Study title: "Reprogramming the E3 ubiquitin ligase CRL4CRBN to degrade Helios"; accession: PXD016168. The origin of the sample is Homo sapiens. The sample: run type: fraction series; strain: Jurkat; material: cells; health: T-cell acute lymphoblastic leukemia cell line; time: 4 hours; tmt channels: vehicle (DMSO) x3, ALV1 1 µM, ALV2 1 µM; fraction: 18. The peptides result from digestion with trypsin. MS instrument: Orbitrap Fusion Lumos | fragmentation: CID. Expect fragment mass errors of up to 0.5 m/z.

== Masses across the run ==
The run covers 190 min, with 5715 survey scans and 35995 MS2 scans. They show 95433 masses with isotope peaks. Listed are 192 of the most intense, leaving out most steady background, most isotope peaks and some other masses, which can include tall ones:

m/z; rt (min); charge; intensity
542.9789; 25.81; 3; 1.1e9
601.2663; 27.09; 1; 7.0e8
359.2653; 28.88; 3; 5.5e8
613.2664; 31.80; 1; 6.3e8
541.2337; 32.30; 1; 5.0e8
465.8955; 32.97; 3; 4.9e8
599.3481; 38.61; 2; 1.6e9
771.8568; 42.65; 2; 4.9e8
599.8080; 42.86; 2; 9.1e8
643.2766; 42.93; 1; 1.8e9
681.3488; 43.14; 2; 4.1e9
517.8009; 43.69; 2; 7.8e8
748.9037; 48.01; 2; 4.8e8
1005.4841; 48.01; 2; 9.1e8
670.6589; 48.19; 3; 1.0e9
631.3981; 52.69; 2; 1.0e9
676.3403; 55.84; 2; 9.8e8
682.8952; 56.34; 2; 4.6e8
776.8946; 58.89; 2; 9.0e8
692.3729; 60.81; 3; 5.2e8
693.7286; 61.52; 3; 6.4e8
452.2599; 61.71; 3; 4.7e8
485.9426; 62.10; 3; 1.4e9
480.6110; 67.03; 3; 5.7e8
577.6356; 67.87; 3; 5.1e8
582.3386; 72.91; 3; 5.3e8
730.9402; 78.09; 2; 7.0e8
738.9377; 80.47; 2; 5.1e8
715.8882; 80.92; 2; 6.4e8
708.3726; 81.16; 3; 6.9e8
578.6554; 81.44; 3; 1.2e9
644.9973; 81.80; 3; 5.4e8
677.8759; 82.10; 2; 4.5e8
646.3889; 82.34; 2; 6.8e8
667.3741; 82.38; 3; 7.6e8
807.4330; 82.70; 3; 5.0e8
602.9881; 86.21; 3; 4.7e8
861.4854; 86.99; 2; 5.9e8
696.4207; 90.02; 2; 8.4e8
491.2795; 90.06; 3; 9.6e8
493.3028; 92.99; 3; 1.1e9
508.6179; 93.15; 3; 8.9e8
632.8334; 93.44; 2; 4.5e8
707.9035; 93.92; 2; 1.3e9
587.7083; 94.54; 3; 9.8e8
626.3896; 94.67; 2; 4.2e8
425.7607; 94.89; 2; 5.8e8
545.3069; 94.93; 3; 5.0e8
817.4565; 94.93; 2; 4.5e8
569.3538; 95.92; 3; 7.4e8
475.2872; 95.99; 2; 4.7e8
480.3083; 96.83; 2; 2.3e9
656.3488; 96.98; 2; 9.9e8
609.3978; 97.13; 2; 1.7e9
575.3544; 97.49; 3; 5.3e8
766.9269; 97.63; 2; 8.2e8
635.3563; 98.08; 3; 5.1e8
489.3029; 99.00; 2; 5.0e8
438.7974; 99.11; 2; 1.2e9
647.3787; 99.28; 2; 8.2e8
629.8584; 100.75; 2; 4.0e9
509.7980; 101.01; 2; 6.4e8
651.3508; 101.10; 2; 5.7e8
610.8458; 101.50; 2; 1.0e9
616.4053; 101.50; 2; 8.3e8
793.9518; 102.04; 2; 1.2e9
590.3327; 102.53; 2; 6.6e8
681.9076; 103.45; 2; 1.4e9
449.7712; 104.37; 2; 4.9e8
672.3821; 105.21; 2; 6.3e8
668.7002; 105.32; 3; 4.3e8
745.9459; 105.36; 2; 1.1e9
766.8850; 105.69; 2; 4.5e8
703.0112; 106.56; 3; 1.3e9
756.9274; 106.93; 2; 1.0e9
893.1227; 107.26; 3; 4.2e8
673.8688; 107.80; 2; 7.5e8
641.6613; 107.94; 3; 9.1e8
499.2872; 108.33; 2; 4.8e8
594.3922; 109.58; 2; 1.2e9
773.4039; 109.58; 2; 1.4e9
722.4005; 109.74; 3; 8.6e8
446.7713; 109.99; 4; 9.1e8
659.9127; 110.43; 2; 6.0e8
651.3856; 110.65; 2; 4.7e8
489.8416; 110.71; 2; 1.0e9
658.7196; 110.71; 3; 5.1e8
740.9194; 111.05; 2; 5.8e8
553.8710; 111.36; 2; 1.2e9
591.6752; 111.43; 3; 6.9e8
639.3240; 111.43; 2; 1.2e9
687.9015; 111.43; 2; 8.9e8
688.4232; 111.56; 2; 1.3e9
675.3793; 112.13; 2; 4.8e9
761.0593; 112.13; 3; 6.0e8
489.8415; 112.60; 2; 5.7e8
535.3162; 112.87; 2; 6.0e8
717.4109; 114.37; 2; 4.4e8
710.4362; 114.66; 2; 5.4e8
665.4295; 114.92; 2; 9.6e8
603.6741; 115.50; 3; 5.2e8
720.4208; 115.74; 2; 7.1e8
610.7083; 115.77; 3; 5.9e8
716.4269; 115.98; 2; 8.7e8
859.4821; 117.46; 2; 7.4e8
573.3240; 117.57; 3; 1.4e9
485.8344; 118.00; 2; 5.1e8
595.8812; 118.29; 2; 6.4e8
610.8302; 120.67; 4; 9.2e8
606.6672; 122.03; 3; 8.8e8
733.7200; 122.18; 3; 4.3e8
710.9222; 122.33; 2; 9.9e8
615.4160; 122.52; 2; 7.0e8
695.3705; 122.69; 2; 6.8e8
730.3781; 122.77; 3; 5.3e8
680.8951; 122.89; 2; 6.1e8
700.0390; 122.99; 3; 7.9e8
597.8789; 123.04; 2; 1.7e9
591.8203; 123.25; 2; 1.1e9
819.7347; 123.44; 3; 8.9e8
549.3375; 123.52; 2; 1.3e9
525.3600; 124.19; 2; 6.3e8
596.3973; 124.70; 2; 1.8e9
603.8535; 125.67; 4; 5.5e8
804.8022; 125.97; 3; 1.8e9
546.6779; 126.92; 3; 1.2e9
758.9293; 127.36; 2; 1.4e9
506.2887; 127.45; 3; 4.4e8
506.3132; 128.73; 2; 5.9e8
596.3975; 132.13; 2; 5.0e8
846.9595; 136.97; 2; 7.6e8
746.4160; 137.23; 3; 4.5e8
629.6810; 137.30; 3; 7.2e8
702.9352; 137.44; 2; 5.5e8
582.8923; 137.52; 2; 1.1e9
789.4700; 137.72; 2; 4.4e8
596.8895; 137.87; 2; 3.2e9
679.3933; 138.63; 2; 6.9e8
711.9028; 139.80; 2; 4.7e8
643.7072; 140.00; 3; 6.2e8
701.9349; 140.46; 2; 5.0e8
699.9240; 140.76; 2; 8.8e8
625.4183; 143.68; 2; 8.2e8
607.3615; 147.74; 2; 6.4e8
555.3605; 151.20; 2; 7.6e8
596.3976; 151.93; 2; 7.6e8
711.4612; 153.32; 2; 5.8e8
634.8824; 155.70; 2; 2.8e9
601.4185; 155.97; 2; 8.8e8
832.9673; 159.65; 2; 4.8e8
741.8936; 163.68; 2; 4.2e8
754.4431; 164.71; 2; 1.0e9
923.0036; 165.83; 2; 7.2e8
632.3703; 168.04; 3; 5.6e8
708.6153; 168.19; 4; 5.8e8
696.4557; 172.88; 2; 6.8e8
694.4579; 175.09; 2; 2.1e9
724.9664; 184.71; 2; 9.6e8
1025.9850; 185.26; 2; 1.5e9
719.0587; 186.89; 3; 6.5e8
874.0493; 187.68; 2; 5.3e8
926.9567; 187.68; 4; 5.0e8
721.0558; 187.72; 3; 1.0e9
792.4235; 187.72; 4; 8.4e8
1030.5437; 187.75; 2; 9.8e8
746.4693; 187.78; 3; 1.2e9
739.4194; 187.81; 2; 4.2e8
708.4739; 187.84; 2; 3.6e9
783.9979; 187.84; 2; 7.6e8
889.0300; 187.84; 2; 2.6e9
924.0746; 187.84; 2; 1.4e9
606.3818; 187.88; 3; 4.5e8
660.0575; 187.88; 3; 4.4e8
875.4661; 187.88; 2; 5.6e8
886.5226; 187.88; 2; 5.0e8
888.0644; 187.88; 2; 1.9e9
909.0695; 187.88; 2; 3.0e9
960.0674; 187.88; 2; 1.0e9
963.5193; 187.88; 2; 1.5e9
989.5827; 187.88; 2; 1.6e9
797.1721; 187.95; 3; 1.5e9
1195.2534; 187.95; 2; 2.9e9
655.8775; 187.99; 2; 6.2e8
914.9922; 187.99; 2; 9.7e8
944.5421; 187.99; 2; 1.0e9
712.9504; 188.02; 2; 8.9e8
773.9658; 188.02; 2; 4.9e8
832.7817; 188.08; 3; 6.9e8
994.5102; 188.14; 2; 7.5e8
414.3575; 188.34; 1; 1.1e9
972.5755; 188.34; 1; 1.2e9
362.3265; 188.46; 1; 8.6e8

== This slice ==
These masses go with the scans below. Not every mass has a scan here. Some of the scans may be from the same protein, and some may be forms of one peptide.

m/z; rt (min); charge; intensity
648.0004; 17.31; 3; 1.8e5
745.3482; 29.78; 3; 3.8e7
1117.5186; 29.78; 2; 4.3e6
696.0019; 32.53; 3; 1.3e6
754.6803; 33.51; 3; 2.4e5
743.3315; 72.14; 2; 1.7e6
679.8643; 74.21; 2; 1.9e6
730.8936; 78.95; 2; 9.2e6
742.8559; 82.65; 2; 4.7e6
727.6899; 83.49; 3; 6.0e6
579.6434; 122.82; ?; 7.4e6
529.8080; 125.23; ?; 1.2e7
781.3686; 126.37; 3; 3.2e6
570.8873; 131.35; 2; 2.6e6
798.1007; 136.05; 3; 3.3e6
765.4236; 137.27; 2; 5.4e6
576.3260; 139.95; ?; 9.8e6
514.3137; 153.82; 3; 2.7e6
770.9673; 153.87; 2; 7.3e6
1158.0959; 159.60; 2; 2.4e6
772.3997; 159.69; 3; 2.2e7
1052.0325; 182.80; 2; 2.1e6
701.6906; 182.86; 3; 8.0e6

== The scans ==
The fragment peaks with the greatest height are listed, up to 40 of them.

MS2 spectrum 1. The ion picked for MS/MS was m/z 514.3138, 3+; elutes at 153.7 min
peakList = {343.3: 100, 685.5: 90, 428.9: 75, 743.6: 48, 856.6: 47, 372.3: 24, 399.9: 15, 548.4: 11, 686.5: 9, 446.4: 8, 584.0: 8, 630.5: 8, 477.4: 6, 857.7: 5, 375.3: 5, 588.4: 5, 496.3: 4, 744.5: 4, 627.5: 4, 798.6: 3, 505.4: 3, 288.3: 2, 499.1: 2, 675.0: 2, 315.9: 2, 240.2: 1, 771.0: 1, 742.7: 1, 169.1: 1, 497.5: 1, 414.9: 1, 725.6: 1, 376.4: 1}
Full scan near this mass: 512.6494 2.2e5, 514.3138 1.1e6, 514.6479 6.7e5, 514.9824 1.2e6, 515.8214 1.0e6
Peaks accounted for:
mz,ion
288.3,y2
343.3,y7++
372.3,b5++
375.3,y3
376.4,y3 M+1
399.9,y8++
428.9,b6++
446.4,y4
477.4,b7++
548.4,b9++
584.0,b10++
588.4,y6
627.5,b11++
630.5,b4
685.5,y7
686.5,y7 M+1
743.6,b5
744.5,b5 M+1
798.6,y8
856.6,b6
857.7,b6 M+1
Peptide candidates:
- [TMT6plex]-ASELLLPAAASLR, probability 0.99

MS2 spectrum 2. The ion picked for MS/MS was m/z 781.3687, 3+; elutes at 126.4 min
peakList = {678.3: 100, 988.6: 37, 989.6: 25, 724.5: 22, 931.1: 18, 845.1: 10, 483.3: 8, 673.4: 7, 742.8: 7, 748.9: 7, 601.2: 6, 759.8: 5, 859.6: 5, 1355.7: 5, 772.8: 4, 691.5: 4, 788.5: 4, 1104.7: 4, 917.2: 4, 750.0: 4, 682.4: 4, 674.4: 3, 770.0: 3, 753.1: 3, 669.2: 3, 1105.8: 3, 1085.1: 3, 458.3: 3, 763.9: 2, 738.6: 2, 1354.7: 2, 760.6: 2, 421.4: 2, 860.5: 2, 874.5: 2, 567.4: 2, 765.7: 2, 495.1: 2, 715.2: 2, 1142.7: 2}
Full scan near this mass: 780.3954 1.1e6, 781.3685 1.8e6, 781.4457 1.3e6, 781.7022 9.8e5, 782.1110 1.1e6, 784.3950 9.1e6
Peaks accounted for:
mz,ion
458.3,b2
673.4,y6
674.4,y6 M+1
678.3,y12++
859.6,b6
860.5,b6 M+1
988.6,b7
989.6,b7 M+1
1142.7,b9
1354.7,y12
Peptide candidates:
- [TMT6plex]-LDENSAEPGPWEDPGTGWR, probability 0.90

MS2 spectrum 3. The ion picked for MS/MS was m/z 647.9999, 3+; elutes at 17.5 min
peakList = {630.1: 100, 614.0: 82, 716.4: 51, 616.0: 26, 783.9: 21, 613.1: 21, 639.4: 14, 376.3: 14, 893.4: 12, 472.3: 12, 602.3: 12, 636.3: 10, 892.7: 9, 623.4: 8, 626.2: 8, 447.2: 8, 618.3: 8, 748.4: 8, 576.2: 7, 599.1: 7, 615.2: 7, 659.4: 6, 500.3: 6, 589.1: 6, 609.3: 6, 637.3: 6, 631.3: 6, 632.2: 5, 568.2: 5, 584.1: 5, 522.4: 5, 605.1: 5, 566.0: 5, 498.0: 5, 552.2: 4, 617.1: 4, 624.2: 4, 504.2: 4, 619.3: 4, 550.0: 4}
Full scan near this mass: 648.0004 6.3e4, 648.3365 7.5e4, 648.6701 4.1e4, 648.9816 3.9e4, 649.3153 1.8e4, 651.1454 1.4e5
Peaks accounted for:
mz,ion
376.3,y1
447.2,b2
472.3,y7++
500.3,b8++
614.0,y10++
659.4,y4
716.4,b5
748.4,y13++
783.9,b14++
Peptide candidates:
- [TMT6plex]-GC[Carbamidomethyl]PGDGPEAGRPADK[TMT6plex], probability 0.90

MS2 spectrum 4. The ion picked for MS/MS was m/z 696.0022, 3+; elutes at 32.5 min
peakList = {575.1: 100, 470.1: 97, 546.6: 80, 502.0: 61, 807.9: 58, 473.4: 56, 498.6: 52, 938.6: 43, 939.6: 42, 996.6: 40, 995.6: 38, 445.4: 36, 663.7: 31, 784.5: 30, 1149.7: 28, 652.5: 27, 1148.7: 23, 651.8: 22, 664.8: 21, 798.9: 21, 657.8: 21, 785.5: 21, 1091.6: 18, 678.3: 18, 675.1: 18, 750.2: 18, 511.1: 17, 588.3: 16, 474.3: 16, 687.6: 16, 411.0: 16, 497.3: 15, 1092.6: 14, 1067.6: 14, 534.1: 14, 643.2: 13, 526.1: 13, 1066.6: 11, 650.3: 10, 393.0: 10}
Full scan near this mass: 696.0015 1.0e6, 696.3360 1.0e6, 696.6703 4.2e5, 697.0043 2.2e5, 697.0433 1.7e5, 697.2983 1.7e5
Peaks accounted for:
mz,ion
393.0,y7++
470.1,y9++
473.4,y4
474.3,y4 M+1
497.3,b8-H3PO4++
498.6,y10++
511.1,b7++
526.1,b9-H3PO4++
534.1,y11++
546.6,b8++
575.1,b9++
588.3,y5
651.8,b11++ or b12-H3PO4++
663.7,parent-H3PO4+++
687.6,y6
750.2,b13++
784.5,y7
938.6,y9
995.6,y10
1066.6,y11
1091.6,b8
1092.6,b8 M+1
1148.7,b9
Peptide candidates:
- [TMT6plex]-SHSQAS[Phospho]LAGPGPVDPSNR, probability 0.40
- [TMT6plex]-SHS[Phospho]QASLAGPGPVDPSNR, probability 0.35
- [TMT6plex]-S[Phospho]HSQASLAGPGPVDPSNR, probability 0.10
- anything else, probability 0.15
The site of the modification is ambiguous.

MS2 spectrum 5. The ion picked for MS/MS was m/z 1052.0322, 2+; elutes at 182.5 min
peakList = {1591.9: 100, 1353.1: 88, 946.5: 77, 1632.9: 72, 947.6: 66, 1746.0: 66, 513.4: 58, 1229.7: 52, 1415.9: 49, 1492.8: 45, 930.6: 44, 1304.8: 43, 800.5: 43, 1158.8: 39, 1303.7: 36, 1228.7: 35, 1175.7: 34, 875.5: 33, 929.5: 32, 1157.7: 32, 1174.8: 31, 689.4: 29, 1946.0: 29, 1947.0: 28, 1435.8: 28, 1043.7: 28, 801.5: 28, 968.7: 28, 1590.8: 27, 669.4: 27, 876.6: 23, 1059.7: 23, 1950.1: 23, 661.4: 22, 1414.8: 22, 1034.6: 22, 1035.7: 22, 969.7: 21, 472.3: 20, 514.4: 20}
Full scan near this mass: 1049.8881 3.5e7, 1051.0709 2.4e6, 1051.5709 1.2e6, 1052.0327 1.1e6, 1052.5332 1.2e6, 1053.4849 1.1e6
Peaks accounted for:
mz,ion
472.3,b2
513.4,y5
514.4,y5 M+1
661.4,a4
669.4,y7
689.4,b4
800.5,y8
801.5,y8 M+1
875.5,b5
876.6,b5 M+1
929.5,y9
946.5,b6
1157.7,y11
1174.8,b8
1228.7,y12
1303.7,b9
1414.8,y13
1590.8,b12
Peptide candidates:
- [TMT6plex]-ELGC[Carbamidomethyl]WAVEEMGVPVAAR, probability 0.99

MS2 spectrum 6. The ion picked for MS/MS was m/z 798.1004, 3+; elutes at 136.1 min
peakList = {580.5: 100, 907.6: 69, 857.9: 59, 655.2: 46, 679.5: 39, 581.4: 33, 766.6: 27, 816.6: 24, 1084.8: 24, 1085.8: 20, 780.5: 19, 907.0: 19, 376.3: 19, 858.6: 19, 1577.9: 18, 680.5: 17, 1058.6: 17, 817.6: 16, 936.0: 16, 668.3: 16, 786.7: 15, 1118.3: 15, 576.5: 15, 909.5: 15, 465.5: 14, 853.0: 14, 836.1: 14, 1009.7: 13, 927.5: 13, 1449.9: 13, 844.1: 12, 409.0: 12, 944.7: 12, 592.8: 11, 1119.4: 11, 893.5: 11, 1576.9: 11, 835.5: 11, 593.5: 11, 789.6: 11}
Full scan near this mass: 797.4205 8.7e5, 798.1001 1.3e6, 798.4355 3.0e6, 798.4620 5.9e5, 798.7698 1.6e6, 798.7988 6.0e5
Peaks accounted for:
mz,ion
376.3,y1
409.0,y5++
465.5,b6++
580.5,y3
581.4,y3 M+1
668.3,y10++
679.5,y4
680.5,y4 M+1
816.6,y5
817.6,y5 M+1
857.9,b13++
858.6,b5
907.0,b14++
944.7,y6
1058.6,b7
1576.9,b12
Peptide candidates:
- [TMT6plex]-LQQMQAESGFVQHVGFK[TMT6plex], probability 0.90

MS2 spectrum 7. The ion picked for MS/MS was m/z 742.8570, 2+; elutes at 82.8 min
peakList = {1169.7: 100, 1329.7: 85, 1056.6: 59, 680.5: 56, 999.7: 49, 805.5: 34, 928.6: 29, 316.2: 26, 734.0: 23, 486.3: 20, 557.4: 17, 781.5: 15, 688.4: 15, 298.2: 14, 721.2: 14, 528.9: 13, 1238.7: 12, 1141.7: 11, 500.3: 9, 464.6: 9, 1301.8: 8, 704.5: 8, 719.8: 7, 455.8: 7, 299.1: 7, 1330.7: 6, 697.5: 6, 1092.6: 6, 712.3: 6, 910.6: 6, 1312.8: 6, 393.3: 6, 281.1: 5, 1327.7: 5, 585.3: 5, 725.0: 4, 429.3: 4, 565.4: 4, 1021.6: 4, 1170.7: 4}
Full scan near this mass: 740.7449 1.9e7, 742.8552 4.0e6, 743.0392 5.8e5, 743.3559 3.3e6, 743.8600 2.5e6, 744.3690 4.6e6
Peaks accounted for:
mz,ion
298.2,y2-H2O
316.2,y2
393.3,b1
429.3,y3
464.6,b2
486.3,y4
557.4,y5
565.4,b3
680.5,b4
704.5,y6
734.0,parent-H2O++
781.5,b5
805.5,y7
910.6,b6-H2O
928.6,b6
999.7,b7
1021.6,y9
1056.6,b8
1092.6,y10
1141.7,a9
1169.7,b9
1170.7,b9 M+1
1301.8,a10
1329.7,b10
1330.7,b10 M+1
Peptide candidates:
- [TMT6plex]-YATDTFAGLC[Carbamidomethyl]H, probability 0.99

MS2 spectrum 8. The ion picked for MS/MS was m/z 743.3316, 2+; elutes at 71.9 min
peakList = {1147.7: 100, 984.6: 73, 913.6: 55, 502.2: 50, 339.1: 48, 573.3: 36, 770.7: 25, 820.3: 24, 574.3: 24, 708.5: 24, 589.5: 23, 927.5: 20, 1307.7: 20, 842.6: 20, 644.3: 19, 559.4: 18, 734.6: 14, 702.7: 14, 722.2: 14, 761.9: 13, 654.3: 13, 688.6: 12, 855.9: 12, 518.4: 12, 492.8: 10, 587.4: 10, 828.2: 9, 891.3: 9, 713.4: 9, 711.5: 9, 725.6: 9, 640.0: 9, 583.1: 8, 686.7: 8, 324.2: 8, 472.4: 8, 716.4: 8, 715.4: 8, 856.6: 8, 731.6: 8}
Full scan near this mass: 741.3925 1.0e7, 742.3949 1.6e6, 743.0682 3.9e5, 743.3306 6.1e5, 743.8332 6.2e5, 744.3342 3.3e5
Peaks accounted for:
mz,ion
339.1,y2
472.4,b2
502.2,y3
559.4,b3
573.3,y4
644.3,y5
715.4,y6
734.6,parent-H2O++
842.6,b6
913.6,b7
927.5,y8
984.6,b8
1147.7,b9
1307.7,b10
Peptide candidates:
- [TMT6plex]-ELSPDAAAYC[Carbamidomethyl]C[Carbamidomethyl], probability 0.99

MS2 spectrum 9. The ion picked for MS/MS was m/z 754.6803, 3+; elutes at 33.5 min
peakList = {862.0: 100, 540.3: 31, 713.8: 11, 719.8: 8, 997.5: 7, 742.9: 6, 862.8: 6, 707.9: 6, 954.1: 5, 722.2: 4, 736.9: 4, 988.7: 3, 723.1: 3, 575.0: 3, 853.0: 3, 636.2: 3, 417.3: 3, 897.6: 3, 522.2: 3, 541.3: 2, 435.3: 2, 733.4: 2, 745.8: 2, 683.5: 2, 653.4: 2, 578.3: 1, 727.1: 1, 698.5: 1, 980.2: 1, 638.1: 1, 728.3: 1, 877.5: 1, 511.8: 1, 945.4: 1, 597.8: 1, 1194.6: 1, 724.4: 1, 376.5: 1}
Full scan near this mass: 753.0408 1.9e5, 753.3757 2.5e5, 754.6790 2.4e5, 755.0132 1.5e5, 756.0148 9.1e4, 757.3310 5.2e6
Peaks accounted for:
mz,ion
522.2,y5-H2O
540.3,y5
541.3,y5 M+1
719.8,b16+++
853.0,b12-H2O++
862.0,b12++
897.6,y6
954.1,b14++
997.5,b15++
Peptide candidates:
- [TMT6plex]-SMGS[Formyl]QEDDSGNK[TMT6plex]PSSYS, probability 0.40
- [TMT6plex]-S[Formyl]MGSQEDDSGNK[TMT6plex]PSSYS, probability 0.40
- anything else, probability 0.20
The site of the modification is ambiguous.

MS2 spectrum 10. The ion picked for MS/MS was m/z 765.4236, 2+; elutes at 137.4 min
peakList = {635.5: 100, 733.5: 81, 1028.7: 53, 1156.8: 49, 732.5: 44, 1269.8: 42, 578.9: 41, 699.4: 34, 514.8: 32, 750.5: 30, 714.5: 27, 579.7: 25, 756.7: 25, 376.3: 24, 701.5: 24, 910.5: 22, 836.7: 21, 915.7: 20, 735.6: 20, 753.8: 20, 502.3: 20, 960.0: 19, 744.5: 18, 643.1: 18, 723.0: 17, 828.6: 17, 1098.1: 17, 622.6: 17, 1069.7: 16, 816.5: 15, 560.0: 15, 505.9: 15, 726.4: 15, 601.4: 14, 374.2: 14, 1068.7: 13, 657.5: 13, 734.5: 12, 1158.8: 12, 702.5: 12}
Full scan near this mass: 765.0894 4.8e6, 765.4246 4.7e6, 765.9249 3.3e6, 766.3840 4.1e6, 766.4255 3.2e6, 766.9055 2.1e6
Peaks accounted for:
mz,ion
374.2,y3
502.3,y4
601.4,b3
714.5,b4
756.7,parent-H2O++
816.5,y7
828.6,b5
915.7,b6
1028.7,b7
1156.8,b8
1269.8,b9
Peptide candidates:
- [TMT6plex]-EEIINSLQLQN, probability 0.99

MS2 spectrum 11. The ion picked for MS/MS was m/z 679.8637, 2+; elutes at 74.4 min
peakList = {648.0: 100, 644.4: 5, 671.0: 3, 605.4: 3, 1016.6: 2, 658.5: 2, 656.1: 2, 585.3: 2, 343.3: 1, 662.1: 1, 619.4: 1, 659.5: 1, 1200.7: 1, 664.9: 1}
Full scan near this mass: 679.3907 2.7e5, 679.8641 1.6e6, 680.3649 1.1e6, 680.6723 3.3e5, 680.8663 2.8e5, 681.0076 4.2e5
Peaks accounted for:
mz,ion
343.3,b1
619.4,b3
671.0,parent-H2O++
1016.6,y6
Peptide candidates:
- [TMT6plex]-LFEC[Carbamidomethyl]M[Oxidation]GK[TMT6plex], probability 0.90

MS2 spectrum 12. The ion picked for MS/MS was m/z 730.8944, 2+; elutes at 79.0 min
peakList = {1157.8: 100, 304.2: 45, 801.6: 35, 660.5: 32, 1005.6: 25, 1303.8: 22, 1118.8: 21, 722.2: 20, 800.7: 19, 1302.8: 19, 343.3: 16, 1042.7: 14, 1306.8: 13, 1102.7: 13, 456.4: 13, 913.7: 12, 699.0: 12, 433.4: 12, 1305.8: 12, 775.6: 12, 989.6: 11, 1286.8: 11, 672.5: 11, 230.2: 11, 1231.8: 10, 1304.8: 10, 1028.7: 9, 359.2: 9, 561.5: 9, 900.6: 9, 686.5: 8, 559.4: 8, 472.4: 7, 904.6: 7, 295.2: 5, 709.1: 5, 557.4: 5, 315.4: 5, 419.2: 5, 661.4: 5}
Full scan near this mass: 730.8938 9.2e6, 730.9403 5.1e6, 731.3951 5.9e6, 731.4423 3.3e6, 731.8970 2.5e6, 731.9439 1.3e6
Peaks accounted for:
mz,ion
304.2,y2
359.2,b1
419.2,y3
472.4,b2
559.4,b3
672.5,b4
722.2,parent-H2O++
800.7,b5
913.7,b6
989.6,y8
1042.7,b7
1102.7,y9
1157.8,b8
1286.8,b9
Peptide candidates:
- [TMT6plex]-ELSIQIEDER, probability 0.99

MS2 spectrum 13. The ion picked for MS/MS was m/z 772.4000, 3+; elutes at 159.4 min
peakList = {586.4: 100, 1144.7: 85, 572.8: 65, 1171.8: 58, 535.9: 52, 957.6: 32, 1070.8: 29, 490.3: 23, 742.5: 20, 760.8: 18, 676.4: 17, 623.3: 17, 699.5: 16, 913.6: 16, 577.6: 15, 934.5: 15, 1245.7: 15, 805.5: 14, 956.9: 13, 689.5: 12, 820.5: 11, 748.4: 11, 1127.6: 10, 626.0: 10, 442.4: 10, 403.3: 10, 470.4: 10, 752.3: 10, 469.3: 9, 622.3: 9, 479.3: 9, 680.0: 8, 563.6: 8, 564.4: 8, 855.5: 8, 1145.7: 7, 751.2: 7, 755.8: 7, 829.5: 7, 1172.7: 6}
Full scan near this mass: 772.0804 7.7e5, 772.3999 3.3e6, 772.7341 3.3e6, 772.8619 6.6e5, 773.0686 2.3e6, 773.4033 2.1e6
Peaks accounted for:
mz,ion
403.3,y3
442.4,b2
479.3,b7++
490.3,y4
535.9,b8++
572.8,y9++
577.6,b9-H2O++
586.4,b9++
623.3,y10++
626.0,b10-H2O++
676.4,y5
680.0,y11++
742.5,b5
755.8,b12++
805.5,y6
820.5,b13++
829.5,b6
913.6,b14++
934.5,y7
957.6,b7
1070.8,b8
1127.6,y9-NH3
1144.7,y9
1145.7,y9 M+1
1171.8,b9
1172.7,b9 M+1
1245.7,y10
Peptide candidates:
- [TMT6plex]-LVANDSQLTPLEEWSNNR, probability 0.99

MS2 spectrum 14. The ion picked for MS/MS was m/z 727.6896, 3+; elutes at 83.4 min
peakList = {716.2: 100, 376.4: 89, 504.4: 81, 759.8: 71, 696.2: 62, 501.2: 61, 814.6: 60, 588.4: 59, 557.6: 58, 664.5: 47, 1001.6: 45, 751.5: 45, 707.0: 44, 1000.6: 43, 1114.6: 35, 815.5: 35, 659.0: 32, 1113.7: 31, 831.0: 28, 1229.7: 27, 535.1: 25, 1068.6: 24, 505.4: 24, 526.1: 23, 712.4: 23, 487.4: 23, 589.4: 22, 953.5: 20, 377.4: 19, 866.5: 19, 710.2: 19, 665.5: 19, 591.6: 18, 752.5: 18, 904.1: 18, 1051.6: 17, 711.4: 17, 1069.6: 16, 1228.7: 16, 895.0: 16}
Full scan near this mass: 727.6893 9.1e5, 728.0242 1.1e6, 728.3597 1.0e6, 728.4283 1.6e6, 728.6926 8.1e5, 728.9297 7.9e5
Peaks accounted for:
mz,ion
376.4,y1
377.4,y1 M+1
487.4,b2
504.4,y2
505.4,y2 M+1
526.1,y7-H2O++
535.1,y7++
557.6,b7++
588.4,b3
589.4,b3 M+1
591.6,y8++
664.5,y3
665.5,y3 M+1
707.0,b10-H2O++
716.2,b10++
751.5,y4
752.5,y4 M+1
759.8,b11++
814.6,b5
815.5,b5 M+1
866.5,y5
953.5,y6
1000.6,b6
1051.6,y7-NH3
1068.6,y7
1069.6,y7 M+1
1113.7,b7
1228.7,b8
Peptide candidates:
- [TMT6plex]-QETPEWLDSDSC[Carbamidomethyl]QK[TMT6plex], probability 0.99

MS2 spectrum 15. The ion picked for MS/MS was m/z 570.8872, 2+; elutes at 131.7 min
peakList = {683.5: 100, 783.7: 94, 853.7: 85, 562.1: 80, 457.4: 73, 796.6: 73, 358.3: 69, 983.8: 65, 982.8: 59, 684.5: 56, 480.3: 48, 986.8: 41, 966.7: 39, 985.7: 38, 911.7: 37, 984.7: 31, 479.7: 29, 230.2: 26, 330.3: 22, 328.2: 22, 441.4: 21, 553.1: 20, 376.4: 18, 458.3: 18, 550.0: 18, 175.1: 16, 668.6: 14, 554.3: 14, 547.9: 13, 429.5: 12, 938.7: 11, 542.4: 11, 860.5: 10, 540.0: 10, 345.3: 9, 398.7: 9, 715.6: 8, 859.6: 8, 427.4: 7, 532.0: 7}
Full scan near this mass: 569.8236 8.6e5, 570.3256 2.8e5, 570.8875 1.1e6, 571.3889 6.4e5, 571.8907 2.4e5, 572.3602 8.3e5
Peaks accounted for:
mz,ion
175.1,y1
328.2,y3-NH3
330.3,a1
345.3,y3
358.3,b1
427.4,b6++
429.5,a2
441.4,y4-NH3
457.4,b2
458.3,y4
542.4,a3
562.1,parent-H2O++
683.5,b4
684.5,y6
783.7,y7
796.6,b5
853.7,b6
938.7,a7
966.7,b7
Peptide candidates:
- [TMT6plex]-QVLILGLR, probability 0.99

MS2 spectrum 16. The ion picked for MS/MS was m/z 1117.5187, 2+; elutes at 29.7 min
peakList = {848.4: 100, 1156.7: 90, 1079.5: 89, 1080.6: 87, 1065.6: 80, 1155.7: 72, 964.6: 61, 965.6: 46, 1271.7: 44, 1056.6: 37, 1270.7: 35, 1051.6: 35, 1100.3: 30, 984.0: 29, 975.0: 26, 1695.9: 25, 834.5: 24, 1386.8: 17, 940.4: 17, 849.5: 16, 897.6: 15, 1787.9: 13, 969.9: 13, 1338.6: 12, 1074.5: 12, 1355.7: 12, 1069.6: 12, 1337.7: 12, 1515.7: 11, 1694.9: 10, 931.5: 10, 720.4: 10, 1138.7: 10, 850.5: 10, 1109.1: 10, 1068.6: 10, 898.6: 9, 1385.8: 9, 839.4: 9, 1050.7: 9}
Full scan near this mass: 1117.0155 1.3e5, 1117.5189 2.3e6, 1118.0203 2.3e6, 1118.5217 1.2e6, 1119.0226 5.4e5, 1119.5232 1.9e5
Peaks accounted for:
mz,ion
720.4,b5
849.5,b6
850.5,b6 M+1
897.6,y6
898.6,y6 M+1
964.6,b7
965.6,b7 M+1
1050.7,y8-H2O
1068.6,y8
1079.5,b8
1138.7,y9-NH3
1155.7,y9
1270.7,y10
1337.7,b11
1385.8,y11
1694.9,b12
Peptide candidates:
- [TMT6plex]-SMGSQEDDSGNK[TMT6plex]PSSYS, probability 0.99

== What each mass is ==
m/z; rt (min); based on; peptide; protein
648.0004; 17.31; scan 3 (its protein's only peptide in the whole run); [TMT6plex]-GC[Carbamidomethyl]PGDGPEAGRPADK[TMT6plex]; TNK2 (rests on one peptide)
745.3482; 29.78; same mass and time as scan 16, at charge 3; [TMT6plex]-SMGSQEDDSGNK[TMT6plex]PSSYS; COPS3
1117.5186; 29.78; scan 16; [TMT6plex]-SMGSQEDDSGNK[TMT6plex]PSSYS; COPS3
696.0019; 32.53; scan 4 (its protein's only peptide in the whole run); [TMT6plex]-SHSQAS[Phospho]LAGPGPVDPSNR (site uncertain); CGN (rests on one peptide)
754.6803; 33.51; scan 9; [TMT6plex]-SMGS[Formyl]QEDDSGNK[TMT6plex]PSSYS (site uncertain); COPS3
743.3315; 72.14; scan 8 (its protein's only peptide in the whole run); [TMT6plex]-ELSPDAAAYC[Carbamidomethyl]C[Carbamidomethyl]; NADK (rests on one peptide)
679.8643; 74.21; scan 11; [TMT6plex]-LFEC[Carbamidomethyl]M[Oxidation]GK[TMT6plex]; CMTR2
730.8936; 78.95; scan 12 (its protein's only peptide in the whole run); [TMT6plex]-ELSIQIEDER; CGN (rests on one peptide)
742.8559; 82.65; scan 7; [TMT6plex]-YATDTFAGLC[Carbamidomethyl]H; COPS3
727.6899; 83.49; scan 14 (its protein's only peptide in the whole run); [TMT6plex]-QETPEWLDSDSC[Carbamidomethyl]QK[TMT6plex]; WDFY2 (rests on one peptide)
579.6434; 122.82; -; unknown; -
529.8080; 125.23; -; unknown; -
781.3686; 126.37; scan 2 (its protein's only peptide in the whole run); [TMT6plex]-LDENSAEPGPWEDPGTGWR; GMIP (rests on one peptide)
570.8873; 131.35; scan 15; [TMT6plex]-QVLILGLR; HAUS5
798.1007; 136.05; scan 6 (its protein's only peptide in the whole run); [TMT6plex]-LQQMQAESGFVQHVGFK[TMT6plex]; ZZZ3 (rests on one peptide)
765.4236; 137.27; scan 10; [TMT6plex]-EEIINSLQLQN; CMTR2
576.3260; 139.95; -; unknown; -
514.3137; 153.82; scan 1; [TMT6plex]-ASELLLPAAASLR; HAUS5
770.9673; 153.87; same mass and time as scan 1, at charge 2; [TMT6plex]-ASELLLPAAASLR; HAUS5
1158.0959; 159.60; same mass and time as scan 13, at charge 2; [TMT6plex]-LVANDSQLTPLEEWSNNR; KNL1
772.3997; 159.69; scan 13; [TMT6plex]-LVANDSQLTPLEEWSNNR; KNL1
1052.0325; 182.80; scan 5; [TMT6plex]-ELGC[Carbamidomethyl]WAVEEMGVPVAAR; HAUS5
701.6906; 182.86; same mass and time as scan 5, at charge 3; [TMT6plex]-ELGC[Carbamidomethyl]WAVEEMGVPVAAR; HAUS5

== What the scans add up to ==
- Scans 1, 5 and 15: 3 peptides of HAUS augmin-like complex subunit 5 (HAUS5, O94927). These scans cover residues 9-25, 340-347 and 507-519 of its 633 residues.
- Scans 4 and 12: 2 peptides of Cingulin (CGN, Q9P2M7). These scans cover residues 135-152 and 1084-1093 of its 1203 residues.
- Scans 7, 9 and 16: 2 peptides of COP9 signalosome complex subunit 3 (COPS3, Q9UNS2). These scans cover residues 95-105 and 407-423 of its 423 residues.
- Scans 10 and 11: 2 peptides of Cap-specific mRNA (nucleoside-2'-O-)-methyltransferase 2 (CMTR2, Q8IYT2). These scans cover residues 381-387 and 760-770 of its 770 residues.